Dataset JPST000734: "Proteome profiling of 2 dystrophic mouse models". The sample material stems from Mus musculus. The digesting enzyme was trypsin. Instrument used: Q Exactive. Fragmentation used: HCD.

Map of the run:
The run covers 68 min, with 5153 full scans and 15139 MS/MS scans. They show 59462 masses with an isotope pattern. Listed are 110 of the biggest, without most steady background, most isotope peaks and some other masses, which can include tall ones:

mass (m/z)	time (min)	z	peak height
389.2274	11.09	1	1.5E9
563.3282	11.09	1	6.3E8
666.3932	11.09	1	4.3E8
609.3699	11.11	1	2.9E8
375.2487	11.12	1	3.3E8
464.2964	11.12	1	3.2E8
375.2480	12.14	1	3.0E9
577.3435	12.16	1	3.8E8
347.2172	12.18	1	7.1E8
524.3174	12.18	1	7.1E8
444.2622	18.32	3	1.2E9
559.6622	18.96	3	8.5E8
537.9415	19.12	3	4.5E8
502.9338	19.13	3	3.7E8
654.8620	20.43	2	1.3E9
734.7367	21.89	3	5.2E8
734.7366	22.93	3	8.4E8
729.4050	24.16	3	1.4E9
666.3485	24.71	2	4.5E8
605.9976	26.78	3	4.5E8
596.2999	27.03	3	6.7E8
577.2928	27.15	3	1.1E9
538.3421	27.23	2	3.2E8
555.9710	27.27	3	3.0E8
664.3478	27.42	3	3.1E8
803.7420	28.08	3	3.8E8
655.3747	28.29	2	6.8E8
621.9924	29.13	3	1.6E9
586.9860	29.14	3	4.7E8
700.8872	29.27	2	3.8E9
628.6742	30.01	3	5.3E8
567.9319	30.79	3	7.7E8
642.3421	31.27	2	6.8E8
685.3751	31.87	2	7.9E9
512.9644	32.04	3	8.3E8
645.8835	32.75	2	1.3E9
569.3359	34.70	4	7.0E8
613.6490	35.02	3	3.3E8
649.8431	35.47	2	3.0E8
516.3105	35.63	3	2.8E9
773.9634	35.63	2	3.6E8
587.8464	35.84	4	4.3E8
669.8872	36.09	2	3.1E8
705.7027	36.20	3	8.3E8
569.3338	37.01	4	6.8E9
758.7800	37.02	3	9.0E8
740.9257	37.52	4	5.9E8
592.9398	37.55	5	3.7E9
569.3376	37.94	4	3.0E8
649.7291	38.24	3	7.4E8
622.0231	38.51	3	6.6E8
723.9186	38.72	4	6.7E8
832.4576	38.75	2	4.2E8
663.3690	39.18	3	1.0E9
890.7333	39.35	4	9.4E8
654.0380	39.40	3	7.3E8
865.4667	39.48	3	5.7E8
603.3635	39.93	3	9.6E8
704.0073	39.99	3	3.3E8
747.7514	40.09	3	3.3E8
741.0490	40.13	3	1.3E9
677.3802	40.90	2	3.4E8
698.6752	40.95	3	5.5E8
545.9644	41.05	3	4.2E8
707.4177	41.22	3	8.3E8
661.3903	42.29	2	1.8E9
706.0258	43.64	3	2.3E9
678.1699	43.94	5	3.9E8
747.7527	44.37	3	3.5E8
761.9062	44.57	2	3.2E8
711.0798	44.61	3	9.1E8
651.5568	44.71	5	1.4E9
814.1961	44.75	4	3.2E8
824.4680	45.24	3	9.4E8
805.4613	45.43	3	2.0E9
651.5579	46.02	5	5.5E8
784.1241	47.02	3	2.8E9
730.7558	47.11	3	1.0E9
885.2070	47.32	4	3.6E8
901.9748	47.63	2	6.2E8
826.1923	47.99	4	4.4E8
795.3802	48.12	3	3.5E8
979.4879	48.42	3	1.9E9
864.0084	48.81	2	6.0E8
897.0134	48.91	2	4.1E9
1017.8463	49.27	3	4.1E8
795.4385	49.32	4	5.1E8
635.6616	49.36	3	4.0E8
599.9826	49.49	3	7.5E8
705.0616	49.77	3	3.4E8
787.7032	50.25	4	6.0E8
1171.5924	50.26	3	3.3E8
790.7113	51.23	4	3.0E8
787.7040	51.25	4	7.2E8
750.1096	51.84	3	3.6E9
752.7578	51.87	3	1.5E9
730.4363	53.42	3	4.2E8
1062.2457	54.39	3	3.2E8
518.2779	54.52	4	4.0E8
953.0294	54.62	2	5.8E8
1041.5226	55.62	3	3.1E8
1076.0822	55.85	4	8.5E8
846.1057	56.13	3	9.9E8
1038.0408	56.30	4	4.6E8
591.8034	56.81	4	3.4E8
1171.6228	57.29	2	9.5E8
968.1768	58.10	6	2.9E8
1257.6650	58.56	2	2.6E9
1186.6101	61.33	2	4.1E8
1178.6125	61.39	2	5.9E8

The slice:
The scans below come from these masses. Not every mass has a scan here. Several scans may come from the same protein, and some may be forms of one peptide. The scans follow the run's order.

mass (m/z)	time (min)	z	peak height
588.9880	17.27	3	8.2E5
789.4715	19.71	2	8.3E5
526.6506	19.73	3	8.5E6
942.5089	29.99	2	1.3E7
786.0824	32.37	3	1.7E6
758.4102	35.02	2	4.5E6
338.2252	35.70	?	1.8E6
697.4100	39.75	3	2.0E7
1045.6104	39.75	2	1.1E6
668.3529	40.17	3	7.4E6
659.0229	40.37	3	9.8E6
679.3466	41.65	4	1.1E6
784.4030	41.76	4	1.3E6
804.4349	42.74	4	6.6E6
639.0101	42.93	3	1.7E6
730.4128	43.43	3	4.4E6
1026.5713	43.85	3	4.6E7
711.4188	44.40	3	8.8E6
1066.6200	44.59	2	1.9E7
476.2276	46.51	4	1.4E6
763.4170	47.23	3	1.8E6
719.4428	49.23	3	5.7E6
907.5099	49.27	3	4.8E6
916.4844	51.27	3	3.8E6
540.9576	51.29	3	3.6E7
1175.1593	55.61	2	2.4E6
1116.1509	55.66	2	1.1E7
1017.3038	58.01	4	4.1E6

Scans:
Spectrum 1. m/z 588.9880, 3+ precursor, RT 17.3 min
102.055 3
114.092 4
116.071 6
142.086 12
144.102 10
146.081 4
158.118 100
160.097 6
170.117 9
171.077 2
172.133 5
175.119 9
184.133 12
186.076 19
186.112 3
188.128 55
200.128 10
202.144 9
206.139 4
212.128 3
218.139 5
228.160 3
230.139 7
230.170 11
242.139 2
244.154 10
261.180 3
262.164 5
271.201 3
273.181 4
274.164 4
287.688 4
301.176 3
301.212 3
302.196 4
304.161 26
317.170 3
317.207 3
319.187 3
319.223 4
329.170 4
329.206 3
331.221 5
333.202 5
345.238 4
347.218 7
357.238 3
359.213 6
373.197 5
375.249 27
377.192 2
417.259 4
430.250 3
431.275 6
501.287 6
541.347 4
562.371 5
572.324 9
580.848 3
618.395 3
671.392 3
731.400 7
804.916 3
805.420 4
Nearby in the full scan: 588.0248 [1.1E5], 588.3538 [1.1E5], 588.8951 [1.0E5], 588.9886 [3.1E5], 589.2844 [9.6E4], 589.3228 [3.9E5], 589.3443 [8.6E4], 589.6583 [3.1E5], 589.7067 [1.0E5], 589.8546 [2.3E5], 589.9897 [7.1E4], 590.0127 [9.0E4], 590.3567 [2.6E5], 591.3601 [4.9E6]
Call: (tmt)-EAAAVGSSSK(tmt)DER
Confidence in the match: fairly confident, 90%
Interpreted peaks: E immonium (102.06); y1 (175.12); cleaved tag (230.17); y2 (304.16); a1 (331.22); b1 (359.21); b2 (430.25); b3 (501.29); b4 (572.32); b5 (671.39); b11^2 (731.40)

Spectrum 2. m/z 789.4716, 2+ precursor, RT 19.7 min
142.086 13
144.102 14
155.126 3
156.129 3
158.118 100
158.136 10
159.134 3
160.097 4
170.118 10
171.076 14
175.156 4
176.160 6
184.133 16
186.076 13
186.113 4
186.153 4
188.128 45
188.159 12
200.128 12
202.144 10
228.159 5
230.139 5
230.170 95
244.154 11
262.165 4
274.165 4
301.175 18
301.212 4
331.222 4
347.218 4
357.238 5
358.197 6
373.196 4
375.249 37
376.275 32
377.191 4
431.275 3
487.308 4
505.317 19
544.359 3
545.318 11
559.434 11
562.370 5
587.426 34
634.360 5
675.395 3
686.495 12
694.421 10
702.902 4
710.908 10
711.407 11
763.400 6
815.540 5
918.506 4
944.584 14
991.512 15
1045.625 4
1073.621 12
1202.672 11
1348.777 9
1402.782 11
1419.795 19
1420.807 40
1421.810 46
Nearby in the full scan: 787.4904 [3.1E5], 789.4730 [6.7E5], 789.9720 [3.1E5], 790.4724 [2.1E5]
Call: (tmt)-K(tmt)VEEEEK(tmt)
Confidence in the match: confident, 99%
Interpreted peaks: cleaved tag (230.17); y4-H2O^2 (373.20); y1 (376.28); y2-H2O (487.31); y2 (505.32); a1 (559.43); b1 (587.43); y3 (634.36); b2 (686.50); y4 (763.40); b3 (815.54); b4 (944.58); y6 (991.51); a5 (1045.63); b5 (1073.62); b6 (1202.67)

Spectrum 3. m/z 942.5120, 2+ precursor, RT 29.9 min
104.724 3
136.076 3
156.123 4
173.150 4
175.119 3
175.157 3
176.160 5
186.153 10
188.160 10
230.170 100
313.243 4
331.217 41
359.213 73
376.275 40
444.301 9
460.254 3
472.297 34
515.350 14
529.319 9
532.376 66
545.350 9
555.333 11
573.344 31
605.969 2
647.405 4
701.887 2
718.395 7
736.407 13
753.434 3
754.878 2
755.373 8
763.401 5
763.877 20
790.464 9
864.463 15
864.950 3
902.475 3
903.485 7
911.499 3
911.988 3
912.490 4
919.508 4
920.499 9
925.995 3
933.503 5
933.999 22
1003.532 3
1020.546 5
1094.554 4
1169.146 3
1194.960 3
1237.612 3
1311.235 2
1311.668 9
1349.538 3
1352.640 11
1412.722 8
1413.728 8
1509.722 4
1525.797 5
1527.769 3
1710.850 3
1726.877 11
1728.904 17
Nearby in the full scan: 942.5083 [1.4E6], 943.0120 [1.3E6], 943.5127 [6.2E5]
Call: (tmt)-ELTYQSE(me)E(me)DRK(tmt)
Confidence in the match: tentative, 45%
Next best: anything else [tentative, 55%]
Interpreted peaks: Y immonium (136.08); cleaved tag (230.17); a1 (331.22); b1 (359.21); y1 (376.28); a2 (444.30); b2 (472.30); y2-NH3 (515.35); y2 (532.38); a3 (545.35); b3-H2O (555.33); b3 (573.34); y3 (647.41); b4-H2O (718.40); b4 (736.41); b10^2 (754.88); y10^2 (763.40); y4 (790.46); b5 (864.46); p-NH3^2 (934.00); y6-NH3 (1003.53); y6 (1020.55); b7 (1094.55); b8 (1237.61); y8 (1311.67); b9 (1352.64); y9 (1412.72); y9 M+1 (1413.73); y10 (1525.80)

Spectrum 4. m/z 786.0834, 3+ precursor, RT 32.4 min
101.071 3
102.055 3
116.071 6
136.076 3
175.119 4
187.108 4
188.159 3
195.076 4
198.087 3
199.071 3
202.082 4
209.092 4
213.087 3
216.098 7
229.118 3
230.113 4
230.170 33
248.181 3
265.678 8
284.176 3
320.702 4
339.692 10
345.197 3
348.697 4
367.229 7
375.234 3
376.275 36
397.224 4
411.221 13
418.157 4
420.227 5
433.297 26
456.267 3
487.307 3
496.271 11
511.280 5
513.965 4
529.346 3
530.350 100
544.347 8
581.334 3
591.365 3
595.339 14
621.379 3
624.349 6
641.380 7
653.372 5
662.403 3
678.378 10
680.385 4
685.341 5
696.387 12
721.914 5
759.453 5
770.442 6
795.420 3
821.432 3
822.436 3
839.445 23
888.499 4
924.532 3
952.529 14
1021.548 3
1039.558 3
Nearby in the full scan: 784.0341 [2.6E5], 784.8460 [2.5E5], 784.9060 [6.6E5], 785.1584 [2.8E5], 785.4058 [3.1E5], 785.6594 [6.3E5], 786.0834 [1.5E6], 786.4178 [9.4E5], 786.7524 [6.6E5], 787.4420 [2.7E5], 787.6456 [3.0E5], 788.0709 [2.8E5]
Call: (tmt)-HEVTE(me)ISNTDVETQPGK(tmt)
Confidence in the match: fairly confident, 90%
Interpreted peaks: Q immonium (101.07); E immonium (102.06); int(NT-H2O) (198.09); int(SN) (202.08); int(NT) (216.10); int(EV) (229.12); int(TQ) (230.11); cleaved tag (230.17); y3^2 (265.68); b4-H2O^2 (339.69); b4^2 (348.70); b1 (367.23); y1 (376.28); b5-H2O^2 (411.22); int(SNTD) (418.16); b5^2 (420.23); y2 (433.30); b2 (496.27); b7-H2O^2 (511.28); y3 (530.35); b3 (595.34); y4-NH3 (641.38); b4-H2O (678.38); b10^2 (685.34); b4 (696.39); y5 (759.45); b5-H2O (821.43); b5-H2O M+1 (822.44); b5 (839.45); y6 (888.50); a6 (924.53); b6 (952.53); b7-H2O (1021.55); b7 (1039.56)

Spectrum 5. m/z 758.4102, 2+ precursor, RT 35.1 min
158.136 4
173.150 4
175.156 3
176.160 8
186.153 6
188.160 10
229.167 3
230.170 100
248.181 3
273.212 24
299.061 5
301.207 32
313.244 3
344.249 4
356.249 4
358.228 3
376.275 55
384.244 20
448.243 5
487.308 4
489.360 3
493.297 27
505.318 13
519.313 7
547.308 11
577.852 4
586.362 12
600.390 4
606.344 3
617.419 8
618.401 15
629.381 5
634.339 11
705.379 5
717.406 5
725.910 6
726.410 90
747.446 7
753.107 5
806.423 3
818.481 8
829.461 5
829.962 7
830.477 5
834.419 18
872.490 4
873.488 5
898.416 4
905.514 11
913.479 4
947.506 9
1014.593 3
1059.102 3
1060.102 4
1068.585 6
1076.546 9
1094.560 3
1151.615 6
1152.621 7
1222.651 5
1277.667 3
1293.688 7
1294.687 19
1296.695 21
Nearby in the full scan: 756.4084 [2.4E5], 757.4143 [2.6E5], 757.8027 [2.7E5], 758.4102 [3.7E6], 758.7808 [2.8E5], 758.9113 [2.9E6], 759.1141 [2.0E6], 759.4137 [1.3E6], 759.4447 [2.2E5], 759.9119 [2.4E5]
Call: (tmt)-AM(ox)YSAELEK(tmt)
Confidence in the match: confident, 99%
Interpreted peaks: cleaved tag (230.17); a1 (273.21); b1 (301.21); y1 (376.28); b2-CH4SO (384.24); b2 (448.24); y2-H2O (487.31); y2 (505.32); b3-CH4SO (547.31); y3-H2O (600.39); y3 (618.40); b4-CH4SO (634.34); b5-CH4SO (705.38); p-CH4SO^2 (726.41); y4 (747.45); y5 (818.48); b6-CH4SO (834.42); b6 (898.42); y6 (905.51); b7-CH4SO (947.51); y7 (1068.59); b8-CH4SO (1076.55); y8-CH4SO (1151.62); y8-CH4SO M+1 (1152.62)

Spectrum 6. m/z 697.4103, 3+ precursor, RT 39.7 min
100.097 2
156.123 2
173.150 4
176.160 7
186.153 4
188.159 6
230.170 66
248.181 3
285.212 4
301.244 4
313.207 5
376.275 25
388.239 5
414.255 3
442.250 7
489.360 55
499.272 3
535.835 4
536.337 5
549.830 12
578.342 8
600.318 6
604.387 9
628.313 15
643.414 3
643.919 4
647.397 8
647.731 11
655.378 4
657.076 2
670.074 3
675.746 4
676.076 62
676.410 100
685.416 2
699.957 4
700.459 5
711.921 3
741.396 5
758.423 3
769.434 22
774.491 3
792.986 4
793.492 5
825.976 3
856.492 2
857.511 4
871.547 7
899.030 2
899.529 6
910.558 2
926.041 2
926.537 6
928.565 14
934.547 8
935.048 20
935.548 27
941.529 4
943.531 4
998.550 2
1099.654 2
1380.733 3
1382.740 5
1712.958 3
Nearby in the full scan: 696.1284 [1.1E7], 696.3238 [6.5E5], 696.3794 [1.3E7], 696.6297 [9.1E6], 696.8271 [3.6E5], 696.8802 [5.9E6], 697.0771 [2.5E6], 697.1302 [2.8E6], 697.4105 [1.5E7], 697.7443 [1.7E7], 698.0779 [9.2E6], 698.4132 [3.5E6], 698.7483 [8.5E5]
Call: (tmt)-M(ox)EGELK(tmt)GPGIDIK(tmt)
Confidence in the match: confident, 99%
Interpreted peaks: cleaved tag (230.17); y1 (376.28); b2-CH4SO (442.25); y2 (489.36); b3-CH4SO (499.27); y3 (604.39); b4-CH4SO (628.31); y8^2 (643.41); y8^2 M+1 (643.92); p-CH4SO^3 (676.08); p-CH4SO^3 M+1 (676.41); y9^2 (699.96); y9^2 M+1 (700.46); b5-CH4SO (741.40); y5 (774.49); y11^2 (792.99); y11^2 M+1 (793.49); y12^2 (857.51); y6 (871.55); y7-H2O (910.56); y7 (928.57)

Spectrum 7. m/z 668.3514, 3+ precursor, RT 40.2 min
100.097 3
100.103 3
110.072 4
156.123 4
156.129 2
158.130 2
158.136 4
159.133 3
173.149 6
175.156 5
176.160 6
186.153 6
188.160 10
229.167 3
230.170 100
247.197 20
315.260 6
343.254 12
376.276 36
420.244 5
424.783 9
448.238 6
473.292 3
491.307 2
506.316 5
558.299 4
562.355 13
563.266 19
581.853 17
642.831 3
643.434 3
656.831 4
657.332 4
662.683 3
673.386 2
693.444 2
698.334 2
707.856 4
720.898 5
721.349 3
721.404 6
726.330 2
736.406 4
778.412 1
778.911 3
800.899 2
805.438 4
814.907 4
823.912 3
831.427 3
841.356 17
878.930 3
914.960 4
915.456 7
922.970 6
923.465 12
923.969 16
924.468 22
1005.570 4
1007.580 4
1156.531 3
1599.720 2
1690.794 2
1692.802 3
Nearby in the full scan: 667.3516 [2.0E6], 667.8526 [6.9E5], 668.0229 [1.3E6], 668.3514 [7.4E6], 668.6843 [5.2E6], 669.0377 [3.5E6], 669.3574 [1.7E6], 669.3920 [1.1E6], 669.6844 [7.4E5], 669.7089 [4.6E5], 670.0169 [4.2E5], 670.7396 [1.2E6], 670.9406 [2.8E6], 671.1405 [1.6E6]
Call: (tmt)-W(diox)DYDK(tmt)NEWK(tmt)
Confidence in the match: fairly confident, 90%
Interpreted peaks: cleaved tag (230.17); y1 (376.28); a1 (420.24); b1 (448.24); y2 (562.36); b2 (563.27); y5^2 (581.85); b6^2 (656.83); b6^2 M+1 (657.33); p-NH3^3 (662.68); y3-H2O (673.39); a3 (698.33); y7^2 (720.90); b7^2 (721.35); y7^2 M+1 (721.40); b3 (726.33); y8^2 (778.41); y4 (805.44); b4 (841.36)

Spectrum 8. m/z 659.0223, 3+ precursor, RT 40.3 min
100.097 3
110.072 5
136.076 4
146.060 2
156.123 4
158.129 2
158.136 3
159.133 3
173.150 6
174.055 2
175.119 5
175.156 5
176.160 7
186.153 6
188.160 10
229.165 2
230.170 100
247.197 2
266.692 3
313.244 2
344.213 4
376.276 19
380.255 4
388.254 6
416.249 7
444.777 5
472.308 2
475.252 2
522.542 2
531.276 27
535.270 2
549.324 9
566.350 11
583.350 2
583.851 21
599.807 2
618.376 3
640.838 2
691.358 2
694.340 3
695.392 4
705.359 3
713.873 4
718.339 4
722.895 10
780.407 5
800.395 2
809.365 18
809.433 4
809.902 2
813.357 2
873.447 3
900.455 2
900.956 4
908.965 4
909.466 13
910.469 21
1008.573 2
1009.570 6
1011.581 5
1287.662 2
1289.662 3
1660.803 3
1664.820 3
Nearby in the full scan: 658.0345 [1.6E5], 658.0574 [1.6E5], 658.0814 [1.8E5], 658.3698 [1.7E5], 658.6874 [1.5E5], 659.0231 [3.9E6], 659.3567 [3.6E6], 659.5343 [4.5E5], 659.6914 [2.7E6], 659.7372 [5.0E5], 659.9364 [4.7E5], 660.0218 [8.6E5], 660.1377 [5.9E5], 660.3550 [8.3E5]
Call: (tmt)-WDYDK(tmt)NEW(kyn)K(tmt)
Confidence in the match: fairly confident, 90%
Interpreted peaks: Y immonium (136.08); cleaved tag (230.17); y1 (376.28); a1 (388.25); b1 (416.25); b2 (531.28); y2-NH3 (549.32); y2 (566.35); y5^2 (583.85); b6^2 (640.84); b3 (694.34); y3 (695.39); b7^2 (705.36); y7^2 (722.90); y8^2 (780.41); b8^2 (800.40); b4 (809.37); y4 (809.43)

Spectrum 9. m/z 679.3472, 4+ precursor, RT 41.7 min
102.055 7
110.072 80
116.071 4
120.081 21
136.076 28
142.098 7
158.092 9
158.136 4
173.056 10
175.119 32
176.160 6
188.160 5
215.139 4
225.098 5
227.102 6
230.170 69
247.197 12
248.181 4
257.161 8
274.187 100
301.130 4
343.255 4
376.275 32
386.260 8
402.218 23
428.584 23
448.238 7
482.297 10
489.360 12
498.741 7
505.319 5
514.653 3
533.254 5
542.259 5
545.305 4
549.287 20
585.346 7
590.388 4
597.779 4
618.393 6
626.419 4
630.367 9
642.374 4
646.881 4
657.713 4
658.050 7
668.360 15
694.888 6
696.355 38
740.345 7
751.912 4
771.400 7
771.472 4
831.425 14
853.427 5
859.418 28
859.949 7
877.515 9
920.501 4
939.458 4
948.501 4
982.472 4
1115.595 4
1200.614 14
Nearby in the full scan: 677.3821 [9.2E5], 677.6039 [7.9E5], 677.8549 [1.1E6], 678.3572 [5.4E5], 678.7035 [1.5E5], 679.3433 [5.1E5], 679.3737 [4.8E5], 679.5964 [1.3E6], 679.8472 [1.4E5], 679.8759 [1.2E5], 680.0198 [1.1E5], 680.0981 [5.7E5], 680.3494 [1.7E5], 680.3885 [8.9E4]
Call: (tmt)-GDFFYHSENPK(tmt)YPEVGDVR
Confidence in the match: confident, 99%
Interpreted peaks: E immonium (102.06); H immonium (110.07); F immonium (120.08); Y immonium (136.08); y1-NH3 (158.09); int(GD) (173.06); y1 (175.12); int(HS) (225.10); int(PE) (227.10); cleaved tag (230.17); y2-NH3 (257.16); y2 (274.19); int(YH) (301.13); b2 (402.22); b6^2 (498.74); b7-H2O^2 (533.25); b7^2 (542.26); y5 (545.31); b3 (549.29); b8-H2O^2 (597.78); a4 (668.36); y10^2 (694.89); b4 (696.36); y11^2 (751.91); y7 (771.40); a5 (831.43); b5 (859.42); y13^2 (859.95)

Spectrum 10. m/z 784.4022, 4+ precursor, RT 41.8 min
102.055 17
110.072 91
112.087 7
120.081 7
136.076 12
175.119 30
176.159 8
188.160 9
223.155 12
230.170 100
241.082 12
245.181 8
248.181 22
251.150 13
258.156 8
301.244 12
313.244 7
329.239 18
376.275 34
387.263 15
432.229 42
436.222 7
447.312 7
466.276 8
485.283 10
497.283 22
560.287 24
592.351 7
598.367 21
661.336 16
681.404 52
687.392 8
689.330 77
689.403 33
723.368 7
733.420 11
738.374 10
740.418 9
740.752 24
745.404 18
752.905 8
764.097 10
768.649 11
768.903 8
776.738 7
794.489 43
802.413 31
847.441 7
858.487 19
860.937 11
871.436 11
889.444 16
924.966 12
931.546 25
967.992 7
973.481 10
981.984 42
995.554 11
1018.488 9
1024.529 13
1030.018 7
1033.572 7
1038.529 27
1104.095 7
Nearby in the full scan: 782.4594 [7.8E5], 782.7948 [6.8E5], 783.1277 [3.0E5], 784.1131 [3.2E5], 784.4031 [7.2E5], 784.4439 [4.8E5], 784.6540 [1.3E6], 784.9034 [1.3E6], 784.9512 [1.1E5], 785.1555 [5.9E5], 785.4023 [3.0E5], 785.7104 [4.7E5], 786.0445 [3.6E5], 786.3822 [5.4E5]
Call: (tmt)-SDQELSEEESK(tmt)QNLHLM(ox)LNIM(ox)R
Confidence in the match: confident, 99%
Interpreted peaks: E immonium (102.06); H immonium (110.07); R-NH3 immonium (112.09); y1 (175.12); cleaved tag (230.17); y2-CH4SO (258.16); b2 (432.23); y4-CH4SO (485.28); b3 (560.29); y5-CH4SO (598.37); a4 (661.34); b4 (689.33); b15^3 (738.37); y6-CH4SO (745.40); b5 (802.41); y7-CH4SO (858.49); b11^2 (860.94); b6-H2O (871.44); b6 (889.44); b12^2 (924.97); b13-NH3^2 (973.48); b13^2 (981.98); b7 (1018.49); b14-NH3^2 (1030.02); b14^2 (1038.53)

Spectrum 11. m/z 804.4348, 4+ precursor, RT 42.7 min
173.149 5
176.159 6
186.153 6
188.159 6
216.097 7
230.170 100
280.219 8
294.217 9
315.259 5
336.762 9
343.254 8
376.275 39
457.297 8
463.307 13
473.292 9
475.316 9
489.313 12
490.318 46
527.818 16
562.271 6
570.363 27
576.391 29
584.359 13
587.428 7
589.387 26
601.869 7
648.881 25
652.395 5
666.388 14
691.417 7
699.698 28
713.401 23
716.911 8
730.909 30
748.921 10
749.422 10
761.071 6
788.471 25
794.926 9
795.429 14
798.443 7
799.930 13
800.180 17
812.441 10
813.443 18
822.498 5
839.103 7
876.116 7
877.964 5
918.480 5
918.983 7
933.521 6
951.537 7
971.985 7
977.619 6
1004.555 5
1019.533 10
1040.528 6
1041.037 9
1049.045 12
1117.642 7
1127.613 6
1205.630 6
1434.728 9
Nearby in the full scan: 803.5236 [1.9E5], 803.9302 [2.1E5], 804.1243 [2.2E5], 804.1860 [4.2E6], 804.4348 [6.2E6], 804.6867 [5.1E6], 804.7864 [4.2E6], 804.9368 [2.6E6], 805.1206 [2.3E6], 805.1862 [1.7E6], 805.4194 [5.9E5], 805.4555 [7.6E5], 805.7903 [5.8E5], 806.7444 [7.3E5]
Call: (tmt)-K(tmt)AQHELEEAEERADIAESQVNK(tmt) selected as M+3
Confidence in the match: fairly confident, 90%
Interpreted peaks: cleaved tag (230.17); b1^2 (294.22); y1 (376.28); y2-NH3 (473.29); y2 (490.32); b1 (587.43); y3 (589.39); y12^2 (794.93); y12^2 M+1 (795.43); b10^2 (812.44); y6 (933.52); y7 (1004.56); y8 (1117.64)

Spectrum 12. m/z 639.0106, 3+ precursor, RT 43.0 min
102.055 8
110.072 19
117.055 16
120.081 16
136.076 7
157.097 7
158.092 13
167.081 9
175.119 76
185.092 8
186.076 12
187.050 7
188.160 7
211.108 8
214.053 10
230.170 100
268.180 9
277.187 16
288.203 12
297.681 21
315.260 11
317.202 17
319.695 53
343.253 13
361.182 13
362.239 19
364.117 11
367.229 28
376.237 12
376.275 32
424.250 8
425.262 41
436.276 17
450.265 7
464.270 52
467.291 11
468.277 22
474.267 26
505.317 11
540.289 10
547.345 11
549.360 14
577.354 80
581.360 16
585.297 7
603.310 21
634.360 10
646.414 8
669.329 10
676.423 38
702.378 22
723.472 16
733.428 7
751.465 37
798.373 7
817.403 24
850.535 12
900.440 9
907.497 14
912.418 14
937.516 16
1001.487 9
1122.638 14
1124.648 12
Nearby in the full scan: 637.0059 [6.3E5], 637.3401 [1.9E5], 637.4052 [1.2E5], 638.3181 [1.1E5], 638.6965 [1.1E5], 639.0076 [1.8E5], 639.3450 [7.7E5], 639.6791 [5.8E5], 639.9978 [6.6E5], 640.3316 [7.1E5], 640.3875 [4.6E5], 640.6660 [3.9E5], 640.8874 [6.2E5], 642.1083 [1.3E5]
Call: (tmt)-HTLGLVTM(ox)DVELADR
Confidence in the match: confident, 99%
Interpreted peaks: E immonium (102.06); H immonium (110.07); y1-NH3 (158.09); y1 (175.12); cleaved tag (230.17); b4^2 (319.70); y3 (361.18); int(TM(ox)D) (364.12); b1 (367.23); b5^2 (376.24); b2-H2O (450.27); b7-H2O^2 (467.29); b2 (468.28); y4 (474.27); b3 (581.36); y5-H2O (585.30); y5 (603.31); y6 (702.38); a5 (723.47); b5 (751.47); y7 (817.40); b6 (850.54); y8-CH4SO (900.44); y9-CH4SO (1001.49)

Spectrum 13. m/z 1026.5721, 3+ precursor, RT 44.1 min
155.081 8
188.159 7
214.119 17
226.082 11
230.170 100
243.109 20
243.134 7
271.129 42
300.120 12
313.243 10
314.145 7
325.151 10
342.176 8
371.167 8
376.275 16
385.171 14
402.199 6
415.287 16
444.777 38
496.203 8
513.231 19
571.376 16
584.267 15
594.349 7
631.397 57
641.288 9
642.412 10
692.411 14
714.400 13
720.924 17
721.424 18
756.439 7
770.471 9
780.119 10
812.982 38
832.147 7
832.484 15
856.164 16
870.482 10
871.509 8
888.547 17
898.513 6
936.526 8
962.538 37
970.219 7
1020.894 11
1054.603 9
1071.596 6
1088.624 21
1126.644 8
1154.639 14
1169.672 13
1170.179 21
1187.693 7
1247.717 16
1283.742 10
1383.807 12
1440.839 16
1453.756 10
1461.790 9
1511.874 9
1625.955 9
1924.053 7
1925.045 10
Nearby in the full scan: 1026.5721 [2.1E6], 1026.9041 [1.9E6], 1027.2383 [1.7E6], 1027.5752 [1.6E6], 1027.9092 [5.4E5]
Call: (tmt)-AVNQAGVGK(succ)PSDLAGPVVAETRPGTK(tmt)
Confidence in the match: doubtful, 35%
Next best: anything else [leaning, 65%]
Interpreted peaks: int(GP) (155.08); int(VN) (214.12); cleaved tag (230.17); int(NQ) (243.11); int(PSD) (300.12); int(NQA) (314.15); int(VNQ) (342.18); int(NQAG) (371.17); y1 (376.28); y6^2 (444.78); y9^2 (594.35); y4 (631.40); y11^2 (692.41); y12^2 (720.92); y12^2 M+1 (721.42); y13^2 (756.44); y5-NH3 (770.47); y14^2 (812.98); y6 (888.55); y17^2 (962.54); p-NH3^3 (1020.89); y8-NH3 (1071.60); y8 (1088.62); a9 (1126.64); b9 (1154.64); y9 (1187.69); y11 (1383.81); y12 (1440.84); b12 (1453.76); y13 (1511.87); y17 (1924.05); y17 M+1 (1925.05)

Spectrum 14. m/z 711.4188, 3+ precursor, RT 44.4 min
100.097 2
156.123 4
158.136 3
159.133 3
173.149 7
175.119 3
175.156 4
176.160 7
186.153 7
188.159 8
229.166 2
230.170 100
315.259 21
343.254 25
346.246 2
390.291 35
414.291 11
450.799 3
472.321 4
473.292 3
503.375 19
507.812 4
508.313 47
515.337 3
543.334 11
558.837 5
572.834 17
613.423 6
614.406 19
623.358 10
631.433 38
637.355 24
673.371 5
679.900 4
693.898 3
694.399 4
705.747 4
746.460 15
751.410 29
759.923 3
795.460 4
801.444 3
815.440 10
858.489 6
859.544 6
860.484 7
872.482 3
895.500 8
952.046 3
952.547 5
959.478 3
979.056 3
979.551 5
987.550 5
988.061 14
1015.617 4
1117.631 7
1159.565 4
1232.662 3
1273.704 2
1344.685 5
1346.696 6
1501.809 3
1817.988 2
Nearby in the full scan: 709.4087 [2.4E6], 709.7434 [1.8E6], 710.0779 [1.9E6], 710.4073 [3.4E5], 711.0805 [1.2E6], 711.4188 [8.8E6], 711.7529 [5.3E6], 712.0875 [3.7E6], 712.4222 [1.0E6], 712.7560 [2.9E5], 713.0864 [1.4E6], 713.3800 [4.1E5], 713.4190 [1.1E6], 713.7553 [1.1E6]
Call: (tmt)-IAEK(tmt)DEEIEQLK(tmt)
Confidence in the match: confident, 99%
Interpreted peaks: cleaved tag (230.17); a1 (315.26); b1 (343.25); b2 (414.29); b4^2 (450.80); b5^2 (508.31); a3 (515.34); b3 (543.33); b6^2 (572.83); b7^2 (637.36); int(AEK(tmt)D) (673.37); b8^2 (693.90); b8^2 M+1 (694.40); p-NH3^3 (705.75); y4 (746.46); y9^2 (795.46); y5 (859.54); y11^2 (895.50); b5 (1015.62); y7 (1117.63); y8 (1232.66); b7 (1273.70)

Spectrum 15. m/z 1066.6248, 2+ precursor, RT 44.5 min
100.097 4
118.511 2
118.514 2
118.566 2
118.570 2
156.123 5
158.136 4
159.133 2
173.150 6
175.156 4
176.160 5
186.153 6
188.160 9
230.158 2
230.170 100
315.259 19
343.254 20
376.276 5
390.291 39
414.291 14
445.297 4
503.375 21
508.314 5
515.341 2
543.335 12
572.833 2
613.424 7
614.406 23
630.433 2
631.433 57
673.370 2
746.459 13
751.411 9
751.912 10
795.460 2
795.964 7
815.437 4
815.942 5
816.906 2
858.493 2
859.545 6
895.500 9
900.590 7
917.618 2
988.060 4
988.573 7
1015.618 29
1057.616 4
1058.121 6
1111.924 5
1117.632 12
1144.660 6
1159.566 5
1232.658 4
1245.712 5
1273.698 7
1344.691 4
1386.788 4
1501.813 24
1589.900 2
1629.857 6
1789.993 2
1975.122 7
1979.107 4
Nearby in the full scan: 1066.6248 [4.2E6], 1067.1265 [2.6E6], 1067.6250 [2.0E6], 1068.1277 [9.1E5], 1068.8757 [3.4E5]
Same neutral mass as scan 14, at another charge and at about the same time. Shared peaks include that scan's b6^2, b7, y4, y5, y7, y8, y9^2 and y11^2.
Call: (tmt)-IAEK(tmt)DEEIEQLK(tmt)
Confidence in the match: confident, 99%
Interpreted peaks: cleaved tag (230.17); a1 (315.26); b1 (343.25); y1 (376.28); b2 (414.29); a3 (515.34); b3 (543.34); b6^2 (572.83); int(AEK(tmt)D) (673.37); y4 (746.46); y9^2 (795.46); y5 (859.55); y11^2 (895.50); b4 (900.59); b5 (1015.62); p-H2O^2 (1057.62); p-H2O^2 M+1 (1058.12); y7 (1117.63); b6 (1144.66); y8 (1232.66); a7 (1245.71); b7 (1273.70); b8 (1386.79); y9 (1589.90); y11 (1789.99)

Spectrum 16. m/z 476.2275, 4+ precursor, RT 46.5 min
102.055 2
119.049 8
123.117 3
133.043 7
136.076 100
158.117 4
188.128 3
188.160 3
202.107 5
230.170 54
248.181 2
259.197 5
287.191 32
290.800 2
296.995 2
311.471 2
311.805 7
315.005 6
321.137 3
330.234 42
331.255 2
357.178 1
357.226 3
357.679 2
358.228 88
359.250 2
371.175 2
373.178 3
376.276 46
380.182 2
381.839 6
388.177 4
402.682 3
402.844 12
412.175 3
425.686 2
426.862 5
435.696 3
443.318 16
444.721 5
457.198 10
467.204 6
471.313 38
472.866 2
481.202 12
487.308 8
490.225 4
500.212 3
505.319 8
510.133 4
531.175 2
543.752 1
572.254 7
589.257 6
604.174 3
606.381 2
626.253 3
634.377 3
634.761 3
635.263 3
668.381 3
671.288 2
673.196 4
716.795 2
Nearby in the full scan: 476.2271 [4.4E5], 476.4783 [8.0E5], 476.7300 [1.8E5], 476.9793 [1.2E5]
Call: not identified

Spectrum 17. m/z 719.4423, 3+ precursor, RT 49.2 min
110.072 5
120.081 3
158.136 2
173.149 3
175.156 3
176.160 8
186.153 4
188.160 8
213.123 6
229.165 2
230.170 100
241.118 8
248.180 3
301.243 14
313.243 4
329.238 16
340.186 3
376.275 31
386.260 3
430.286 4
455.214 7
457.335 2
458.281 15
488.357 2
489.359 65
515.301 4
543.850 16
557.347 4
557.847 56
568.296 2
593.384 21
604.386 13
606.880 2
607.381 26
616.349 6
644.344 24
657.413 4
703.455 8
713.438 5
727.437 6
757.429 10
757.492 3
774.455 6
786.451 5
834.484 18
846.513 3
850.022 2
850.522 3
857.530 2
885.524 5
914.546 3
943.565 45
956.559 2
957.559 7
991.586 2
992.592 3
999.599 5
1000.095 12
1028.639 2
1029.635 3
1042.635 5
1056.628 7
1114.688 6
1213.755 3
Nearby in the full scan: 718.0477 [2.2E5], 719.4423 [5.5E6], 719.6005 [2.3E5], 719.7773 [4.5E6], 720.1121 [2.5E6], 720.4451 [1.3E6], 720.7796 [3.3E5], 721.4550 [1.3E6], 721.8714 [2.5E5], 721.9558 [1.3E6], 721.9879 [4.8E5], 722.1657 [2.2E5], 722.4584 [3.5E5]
Call: (tmt)-VEGEIK(tmt)VPE(me)VDIK(tmt)
Confidence in the match: fairly confident, 90%
Interpreted peaks: int(PE(me)-CO) (213.12); cleaved tag (230.17); int(PE(me)) (241.12); a1 (301.24); b1 (329.24); int(VPE(me)) (340.19); y1 (376.28); a2 (430.29); int(PE(me)VD) (455.21); int(K(tmt)V) (457.34); b2 (458.28); y2 (489.36); b3 (515.30); b6^2 (557.85); int(PE(me)VDI) (568.30); y3 (604.39); b7^2 (607.38); a4 (616.35); b4 (644.34); int(GEIK(tmt)) (657.41); y4 (703.46); p-H2O^3 (713.44); b9^2 (727.44); b5 (757.43); b11^2 (834.48); y5 (846.51); y11^2 (850.02); y11^2 M+1 (850.52); y12^2 (914.55); y6 (943.57); y7 (1042.64); b6 (1114.69); b7 (1213.76)

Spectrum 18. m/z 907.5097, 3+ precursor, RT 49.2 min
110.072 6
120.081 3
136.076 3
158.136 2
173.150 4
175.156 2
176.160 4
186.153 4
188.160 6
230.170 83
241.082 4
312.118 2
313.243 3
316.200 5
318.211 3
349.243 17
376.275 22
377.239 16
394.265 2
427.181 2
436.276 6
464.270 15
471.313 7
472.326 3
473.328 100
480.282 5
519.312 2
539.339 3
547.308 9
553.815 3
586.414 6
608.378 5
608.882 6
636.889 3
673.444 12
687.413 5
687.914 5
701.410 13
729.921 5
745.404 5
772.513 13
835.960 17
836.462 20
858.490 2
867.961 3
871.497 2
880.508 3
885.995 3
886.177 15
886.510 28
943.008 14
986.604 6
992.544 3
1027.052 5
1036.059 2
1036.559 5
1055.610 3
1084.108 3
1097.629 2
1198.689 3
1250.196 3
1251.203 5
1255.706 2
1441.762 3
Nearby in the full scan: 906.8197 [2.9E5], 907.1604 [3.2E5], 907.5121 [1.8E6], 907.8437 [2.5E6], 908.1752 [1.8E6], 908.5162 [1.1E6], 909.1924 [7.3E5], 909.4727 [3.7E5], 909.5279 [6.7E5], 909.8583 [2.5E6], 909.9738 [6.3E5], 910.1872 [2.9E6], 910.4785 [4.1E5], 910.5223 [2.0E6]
Call: (tmt)-FSM(ox)PTLK(tmt)GEGPDVDVSLPK(tmt)
Confidence in the match: confident, 99%
Interpreted peaks: F immonium (120.08); cleaved tag (230.17); a1 (349.24); y1 (376.28); b1 (377.24); int(PDVD) (427.18); a2 (436.28); b2 (464.27); y2 (473.33); b3-CH4SO (547.31); y3 (586.41); y4 (673.44); b5-CH4SO (745.40); y5 (772.51); b6-CH4SO (858.49); b12^2 (867.96); p-CH4SO^3 (886.18); p-CH4SO^3 M+1 (886.51); y7 (986.60); y16^2 (1055.61); y9 (1198.69); y10 (1255.71); y12 (1441.76)

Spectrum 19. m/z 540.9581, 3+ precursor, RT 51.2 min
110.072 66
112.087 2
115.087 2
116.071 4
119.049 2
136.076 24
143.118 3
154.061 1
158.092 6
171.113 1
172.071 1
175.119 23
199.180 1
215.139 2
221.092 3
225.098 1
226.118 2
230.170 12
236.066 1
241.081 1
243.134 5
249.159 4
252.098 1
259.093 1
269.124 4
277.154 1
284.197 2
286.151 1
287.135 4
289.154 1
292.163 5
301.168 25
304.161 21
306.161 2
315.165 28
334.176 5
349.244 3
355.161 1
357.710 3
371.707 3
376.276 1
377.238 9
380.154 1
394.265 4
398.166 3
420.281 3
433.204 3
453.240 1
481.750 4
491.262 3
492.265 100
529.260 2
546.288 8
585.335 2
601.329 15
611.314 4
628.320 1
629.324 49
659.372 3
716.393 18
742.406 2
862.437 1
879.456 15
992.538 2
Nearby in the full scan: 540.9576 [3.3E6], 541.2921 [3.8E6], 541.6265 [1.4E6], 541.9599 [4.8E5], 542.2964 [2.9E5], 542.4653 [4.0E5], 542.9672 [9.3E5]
Call: (tmt)-FDHLYGILEER
Confidence in the match: confident, 99%
Interpreted peaks: H immonium (110.07); R-NH3 immonium (112.09); Y immonium (136.08); int(GI-CO) (143.12); y1-NH3 (158.09); int(GI) (171.11); y1 (175.12); int(LE-CO) (215.14); int(YG) (221.09); cleaved tag (230.17); int(EE-H2O) (241.08); int(LE) (243.13); int(LY-CO) (249.16); int(EE) (259.09); int(LY) (277.15); int(GIL) (284.20); y2-H2O (286.15); y2-NH3 (287.14); y2 (304.16); b3-H2O^2 (306.16); b3^2 (315.17); int(LYG) (334.18); a1 (349.24); b4^2 (371.71); b1 (377.24); y3 (433.20); b5^2 (453.24); b6^2 (481.75); b2 (492.27); y4-NH3 (529.26); y4 (546.29); a3 (601.33); b3-H2O (611.31); b3 (629.32); y5 (659.37); y6 (716.39); b4 (742.41); y7-NH3 (862.44); y7 (879.46); y8 (992.54)

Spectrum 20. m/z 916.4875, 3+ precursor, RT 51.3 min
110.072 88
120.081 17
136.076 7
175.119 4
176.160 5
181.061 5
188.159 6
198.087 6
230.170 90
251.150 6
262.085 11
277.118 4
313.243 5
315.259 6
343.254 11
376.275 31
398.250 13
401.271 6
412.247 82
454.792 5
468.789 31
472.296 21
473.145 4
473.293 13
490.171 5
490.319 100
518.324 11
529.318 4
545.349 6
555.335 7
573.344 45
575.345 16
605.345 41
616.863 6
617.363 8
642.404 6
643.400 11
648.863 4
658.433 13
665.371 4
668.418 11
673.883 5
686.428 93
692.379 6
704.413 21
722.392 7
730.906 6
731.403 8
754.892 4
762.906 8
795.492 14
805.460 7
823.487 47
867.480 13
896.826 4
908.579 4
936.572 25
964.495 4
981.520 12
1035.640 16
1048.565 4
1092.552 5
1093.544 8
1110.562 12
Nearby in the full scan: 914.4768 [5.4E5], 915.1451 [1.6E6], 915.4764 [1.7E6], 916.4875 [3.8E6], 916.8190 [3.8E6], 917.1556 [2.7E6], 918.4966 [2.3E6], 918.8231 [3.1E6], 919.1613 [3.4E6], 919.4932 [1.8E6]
Call: (tmt)-LETLHLVNM(ox)NNIENYVDNK(tmt)
Confidence in the match: confident, 99%
Interpreted peaks: H immonium (110.07); Y immonium (136.08); cleaved tag (230.17); int(LH) (251.15); int(NM(ox)) (262.09); a1 (315.26); b1 (343.25); y1 (376.28); b5^2 (412.25); b6^2 (468.79); b2 (472.30); y2-NH3 (473.29); int(NM(ox)NN) (490.17); y2 (490.32); b7^2 (518.32); a3 (545.35); b3-H2O (555.34); b3 (573.34); b8^2 (575.35); y3 (605.35); b9^2 (648.86); a4 (658.43); b4-H2O (668.42); b4 (686.43); y4 (704.41); b11^2 (762.91); a5 (795.49); b5 (823.49); y5 (867.48); a6 (908.58); b6 (936.57); y6-NH3 (964.50); y6 (981.52); b7 (1035.64); y7-H2O (1092.55); y7-NH3 (1093.54); y7 (1110.56)

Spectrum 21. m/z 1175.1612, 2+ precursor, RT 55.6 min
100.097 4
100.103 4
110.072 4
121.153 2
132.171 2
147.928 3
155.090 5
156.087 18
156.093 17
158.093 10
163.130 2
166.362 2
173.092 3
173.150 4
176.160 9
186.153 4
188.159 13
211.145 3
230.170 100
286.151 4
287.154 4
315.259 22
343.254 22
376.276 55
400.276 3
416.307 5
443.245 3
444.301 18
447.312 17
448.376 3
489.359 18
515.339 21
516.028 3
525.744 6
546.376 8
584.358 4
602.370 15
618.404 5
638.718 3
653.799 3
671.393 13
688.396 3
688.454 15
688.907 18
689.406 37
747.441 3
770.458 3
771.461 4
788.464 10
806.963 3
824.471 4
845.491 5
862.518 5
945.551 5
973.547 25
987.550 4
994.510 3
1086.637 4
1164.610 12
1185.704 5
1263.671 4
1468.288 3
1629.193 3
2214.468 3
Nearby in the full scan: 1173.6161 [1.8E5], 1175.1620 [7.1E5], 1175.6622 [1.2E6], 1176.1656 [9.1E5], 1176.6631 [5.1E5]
Call: (tmt)-LTASSVGQIVGLC(cam)SEEIK(tmt)
Confidence in the match: confident, 99%
Interpreted peaks: int(TA) (173.09); cleaved tag (230.17); a1 (315.26); b1 (343.25); y1 (376.28); a2 (416.31); b2 (444.30); y2 (489.36); b3 (515.34); b4-H2O (584.36); b4 (602.37); y3 (618.40); b5-H2O (671.39); b5 (689.41); y4 (747.44); b6-H2O (770.46); b6 (788.46); b7 (845.49); a8 (945.55); b8 (973.55); y6 (994.51); b9 (1086.64); y8 (1164.61); b10 (1185.70); y9 (1263.67)

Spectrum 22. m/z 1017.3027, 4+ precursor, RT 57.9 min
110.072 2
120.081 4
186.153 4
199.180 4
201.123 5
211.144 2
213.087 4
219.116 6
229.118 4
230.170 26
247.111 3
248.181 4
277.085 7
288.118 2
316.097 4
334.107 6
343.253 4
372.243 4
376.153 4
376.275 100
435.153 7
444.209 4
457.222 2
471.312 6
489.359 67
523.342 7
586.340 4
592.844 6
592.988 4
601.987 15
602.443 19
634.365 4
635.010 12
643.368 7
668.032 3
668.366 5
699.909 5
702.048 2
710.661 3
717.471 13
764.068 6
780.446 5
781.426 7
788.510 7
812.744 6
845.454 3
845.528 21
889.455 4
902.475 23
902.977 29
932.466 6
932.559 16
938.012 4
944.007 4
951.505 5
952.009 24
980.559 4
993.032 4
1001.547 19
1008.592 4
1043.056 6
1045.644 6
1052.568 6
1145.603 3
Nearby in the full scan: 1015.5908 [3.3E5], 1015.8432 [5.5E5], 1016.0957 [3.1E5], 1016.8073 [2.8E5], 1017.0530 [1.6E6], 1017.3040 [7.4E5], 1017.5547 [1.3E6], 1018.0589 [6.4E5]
Call: unassigned

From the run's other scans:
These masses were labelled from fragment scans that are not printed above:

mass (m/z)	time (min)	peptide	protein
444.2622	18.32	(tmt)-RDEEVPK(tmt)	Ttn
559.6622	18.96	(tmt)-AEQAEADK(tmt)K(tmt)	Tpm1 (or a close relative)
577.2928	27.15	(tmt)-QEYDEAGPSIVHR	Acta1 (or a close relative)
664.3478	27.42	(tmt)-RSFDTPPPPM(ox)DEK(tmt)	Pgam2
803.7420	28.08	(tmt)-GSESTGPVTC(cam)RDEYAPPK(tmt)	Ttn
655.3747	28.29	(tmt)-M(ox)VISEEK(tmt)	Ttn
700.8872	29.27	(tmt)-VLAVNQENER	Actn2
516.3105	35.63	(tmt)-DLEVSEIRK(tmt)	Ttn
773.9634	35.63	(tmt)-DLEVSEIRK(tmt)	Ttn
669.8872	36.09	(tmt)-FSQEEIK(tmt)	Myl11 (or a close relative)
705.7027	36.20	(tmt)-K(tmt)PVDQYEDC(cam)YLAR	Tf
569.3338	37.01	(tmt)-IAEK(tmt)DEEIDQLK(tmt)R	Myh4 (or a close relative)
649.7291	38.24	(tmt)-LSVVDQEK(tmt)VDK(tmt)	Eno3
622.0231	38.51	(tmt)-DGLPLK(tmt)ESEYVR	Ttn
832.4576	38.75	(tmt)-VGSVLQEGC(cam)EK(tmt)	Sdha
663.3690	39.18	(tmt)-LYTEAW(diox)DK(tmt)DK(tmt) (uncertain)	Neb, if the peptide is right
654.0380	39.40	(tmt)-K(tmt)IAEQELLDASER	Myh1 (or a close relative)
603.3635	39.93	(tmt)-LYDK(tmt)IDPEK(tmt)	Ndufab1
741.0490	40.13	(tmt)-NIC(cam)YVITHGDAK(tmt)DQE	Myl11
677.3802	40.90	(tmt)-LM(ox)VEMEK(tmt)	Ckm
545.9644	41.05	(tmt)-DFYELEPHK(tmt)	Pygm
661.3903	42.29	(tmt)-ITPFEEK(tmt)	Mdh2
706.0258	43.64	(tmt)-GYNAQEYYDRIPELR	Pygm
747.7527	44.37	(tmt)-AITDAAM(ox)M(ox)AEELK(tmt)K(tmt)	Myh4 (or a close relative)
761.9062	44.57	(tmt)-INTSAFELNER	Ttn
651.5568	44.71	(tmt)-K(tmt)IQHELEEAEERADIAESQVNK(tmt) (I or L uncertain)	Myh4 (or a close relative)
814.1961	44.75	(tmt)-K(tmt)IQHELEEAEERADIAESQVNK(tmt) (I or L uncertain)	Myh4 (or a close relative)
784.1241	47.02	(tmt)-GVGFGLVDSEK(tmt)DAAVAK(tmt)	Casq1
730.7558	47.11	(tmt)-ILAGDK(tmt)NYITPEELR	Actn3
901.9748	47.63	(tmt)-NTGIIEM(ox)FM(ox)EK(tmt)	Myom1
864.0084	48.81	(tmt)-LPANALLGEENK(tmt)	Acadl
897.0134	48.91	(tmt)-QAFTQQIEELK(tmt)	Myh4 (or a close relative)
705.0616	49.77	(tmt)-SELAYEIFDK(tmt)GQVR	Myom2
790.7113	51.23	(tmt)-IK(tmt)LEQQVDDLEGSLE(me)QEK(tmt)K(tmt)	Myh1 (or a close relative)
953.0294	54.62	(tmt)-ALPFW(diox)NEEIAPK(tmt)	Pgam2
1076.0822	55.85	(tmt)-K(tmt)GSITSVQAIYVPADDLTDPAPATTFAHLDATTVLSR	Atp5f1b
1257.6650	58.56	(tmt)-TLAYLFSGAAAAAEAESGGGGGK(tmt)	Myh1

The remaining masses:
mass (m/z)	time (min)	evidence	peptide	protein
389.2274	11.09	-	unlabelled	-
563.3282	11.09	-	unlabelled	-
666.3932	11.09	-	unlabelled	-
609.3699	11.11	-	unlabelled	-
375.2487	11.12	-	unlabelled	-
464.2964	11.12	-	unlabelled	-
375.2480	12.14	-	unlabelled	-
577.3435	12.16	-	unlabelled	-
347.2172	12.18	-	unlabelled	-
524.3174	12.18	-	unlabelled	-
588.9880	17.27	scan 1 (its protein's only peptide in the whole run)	(tmt)-EAAAVGSSSK(tmt)DER	Sympk (rests on one peptide)
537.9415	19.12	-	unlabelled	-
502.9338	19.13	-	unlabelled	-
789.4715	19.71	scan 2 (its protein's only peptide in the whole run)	(tmt)-K(tmt)VEEEEK(tmt)	Gigyf2 (rests on one peptide)
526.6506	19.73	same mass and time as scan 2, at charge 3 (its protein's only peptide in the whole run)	(tmt)-K(tmt)VEEEEK(tmt)	Gigyf2 (rests on one peptide)
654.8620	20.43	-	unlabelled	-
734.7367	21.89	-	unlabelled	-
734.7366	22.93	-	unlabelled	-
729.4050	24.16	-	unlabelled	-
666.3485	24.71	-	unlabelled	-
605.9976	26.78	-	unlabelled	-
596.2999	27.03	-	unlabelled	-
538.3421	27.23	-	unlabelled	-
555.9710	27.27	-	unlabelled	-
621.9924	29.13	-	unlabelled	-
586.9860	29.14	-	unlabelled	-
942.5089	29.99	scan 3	(tmt)-ELTYQSE(me)E(me)DRK(tmt) (only a guess)	Myh3, if the peptide is right
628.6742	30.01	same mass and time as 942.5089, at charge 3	(tmt)-ELTYQSE(me)E(me)DRK(tmt) (only a guess)	Myh3, if the peptide is right
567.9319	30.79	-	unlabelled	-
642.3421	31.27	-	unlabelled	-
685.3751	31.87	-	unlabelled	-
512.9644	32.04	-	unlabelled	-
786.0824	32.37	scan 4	(tmt)-HEVTE(me)ISNTDVETQPGK(tmt)	Ahnak
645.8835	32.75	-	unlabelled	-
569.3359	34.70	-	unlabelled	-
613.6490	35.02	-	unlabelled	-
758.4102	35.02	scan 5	(tmt)-AM(ox)YSAELEK(tmt)	Trip11
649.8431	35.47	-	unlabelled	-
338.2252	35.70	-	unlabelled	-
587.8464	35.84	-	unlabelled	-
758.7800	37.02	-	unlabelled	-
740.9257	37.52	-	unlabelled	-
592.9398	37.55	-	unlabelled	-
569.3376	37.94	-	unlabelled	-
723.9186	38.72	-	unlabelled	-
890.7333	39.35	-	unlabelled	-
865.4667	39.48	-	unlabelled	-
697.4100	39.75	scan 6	(tmt)-M(ox)EGELK(tmt)GPGIDIK(tmt)	Ahnak
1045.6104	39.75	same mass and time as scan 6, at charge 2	(tmt)-M(ox)EGELK(tmt)GPGIDIK(tmt)	Ahnak
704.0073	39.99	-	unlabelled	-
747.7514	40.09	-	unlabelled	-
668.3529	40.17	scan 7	(tmt)-W(diox)DYDK(tmt)NEWK(tmt)	Cox4i1
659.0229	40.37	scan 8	(tmt)-WDYDK(tmt)NEW(kyn)K(tmt)	Cox4i1
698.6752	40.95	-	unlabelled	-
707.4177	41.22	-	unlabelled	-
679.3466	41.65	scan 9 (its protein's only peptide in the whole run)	(tmt)-GDFFYHSENPK(tmt)YPEVGDVR	Tmem43 (rests on one peptide)
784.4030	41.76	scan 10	(tmt)-SDQELSEEESK(tmt)QNLHLM(ox)LNIM(ox)R	Sacs
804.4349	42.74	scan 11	(tmt)-K(tmt)AQHELEEAEERADIAESQVNK(tmt) selected as M+3	Myh3
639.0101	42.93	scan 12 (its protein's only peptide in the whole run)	(tmt)-HTLGLVTM(ox)DVELADR	Anapc2 (rests on one peptide)
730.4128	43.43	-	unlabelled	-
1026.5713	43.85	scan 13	(tmt)-AVNQAGVGK(succ)PSDLAGPVVAETRPGTK(tmt) (only a guess)	Myom1, if the peptide is right
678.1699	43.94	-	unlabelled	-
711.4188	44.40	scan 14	(tmt)-IAEK(tmt)DEEIEQLK(tmt)	Myh3
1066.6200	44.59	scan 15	(tmt)-IAEK(tmt)DEEIEQLK(tmt)	Myh3
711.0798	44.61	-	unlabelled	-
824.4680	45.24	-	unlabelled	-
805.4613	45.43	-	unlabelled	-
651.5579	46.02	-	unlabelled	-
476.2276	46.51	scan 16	unlabelled	-
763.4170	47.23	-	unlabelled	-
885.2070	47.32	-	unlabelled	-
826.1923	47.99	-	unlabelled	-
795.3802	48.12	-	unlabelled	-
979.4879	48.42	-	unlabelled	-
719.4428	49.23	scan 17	(tmt)-VEGEIK(tmt)VPE(me)VDIK(tmt)	Ahnak
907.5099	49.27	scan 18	(tmt)-FSM(ox)PTLK(tmt)GEGPDVDVSLPK(tmt)	Ahnak
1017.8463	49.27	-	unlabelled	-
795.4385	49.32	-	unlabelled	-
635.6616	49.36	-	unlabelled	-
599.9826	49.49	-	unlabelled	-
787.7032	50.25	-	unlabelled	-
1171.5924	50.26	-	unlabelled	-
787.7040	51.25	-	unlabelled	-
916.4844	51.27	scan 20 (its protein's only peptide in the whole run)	(tmt)-LETLHLVNM(ox)NNIENYVDNK(tmt)	Fgl2 (rests on one peptide)
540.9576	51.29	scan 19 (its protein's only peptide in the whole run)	(tmt)-FDHLYGILEER	Trim55 (rests on one peptide)
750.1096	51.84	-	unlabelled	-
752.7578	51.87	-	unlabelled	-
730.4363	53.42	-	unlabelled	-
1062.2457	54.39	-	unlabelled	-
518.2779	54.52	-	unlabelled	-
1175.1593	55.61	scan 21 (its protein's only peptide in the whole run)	(tmt)-LTASSVGQIVGLC(cam)SEEIK(tmt)	Ccdc93 (rests on one peptide)
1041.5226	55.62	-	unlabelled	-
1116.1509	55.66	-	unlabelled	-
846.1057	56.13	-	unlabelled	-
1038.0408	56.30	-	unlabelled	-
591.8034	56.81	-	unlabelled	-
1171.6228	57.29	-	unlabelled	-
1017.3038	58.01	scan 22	unlabelled	-
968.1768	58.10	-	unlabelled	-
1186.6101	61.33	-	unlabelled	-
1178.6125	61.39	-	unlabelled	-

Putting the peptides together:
- Scans 4, 6, 17 and 18: 4 peptides of AHNAK nucleoprotein (Ahnak, E9Q616). These scans cover residues 188-204, 1133-1151, 2590-2602 and 4188-4200 of its 5656 residues.
- Scans 11, 14 and 15: 2 peptides of Myosin-3 (Myh3, P13541). These scans cover residues 1577-1588 and 1899-1920 of its 1940 residues. Scan 3 may belong here too.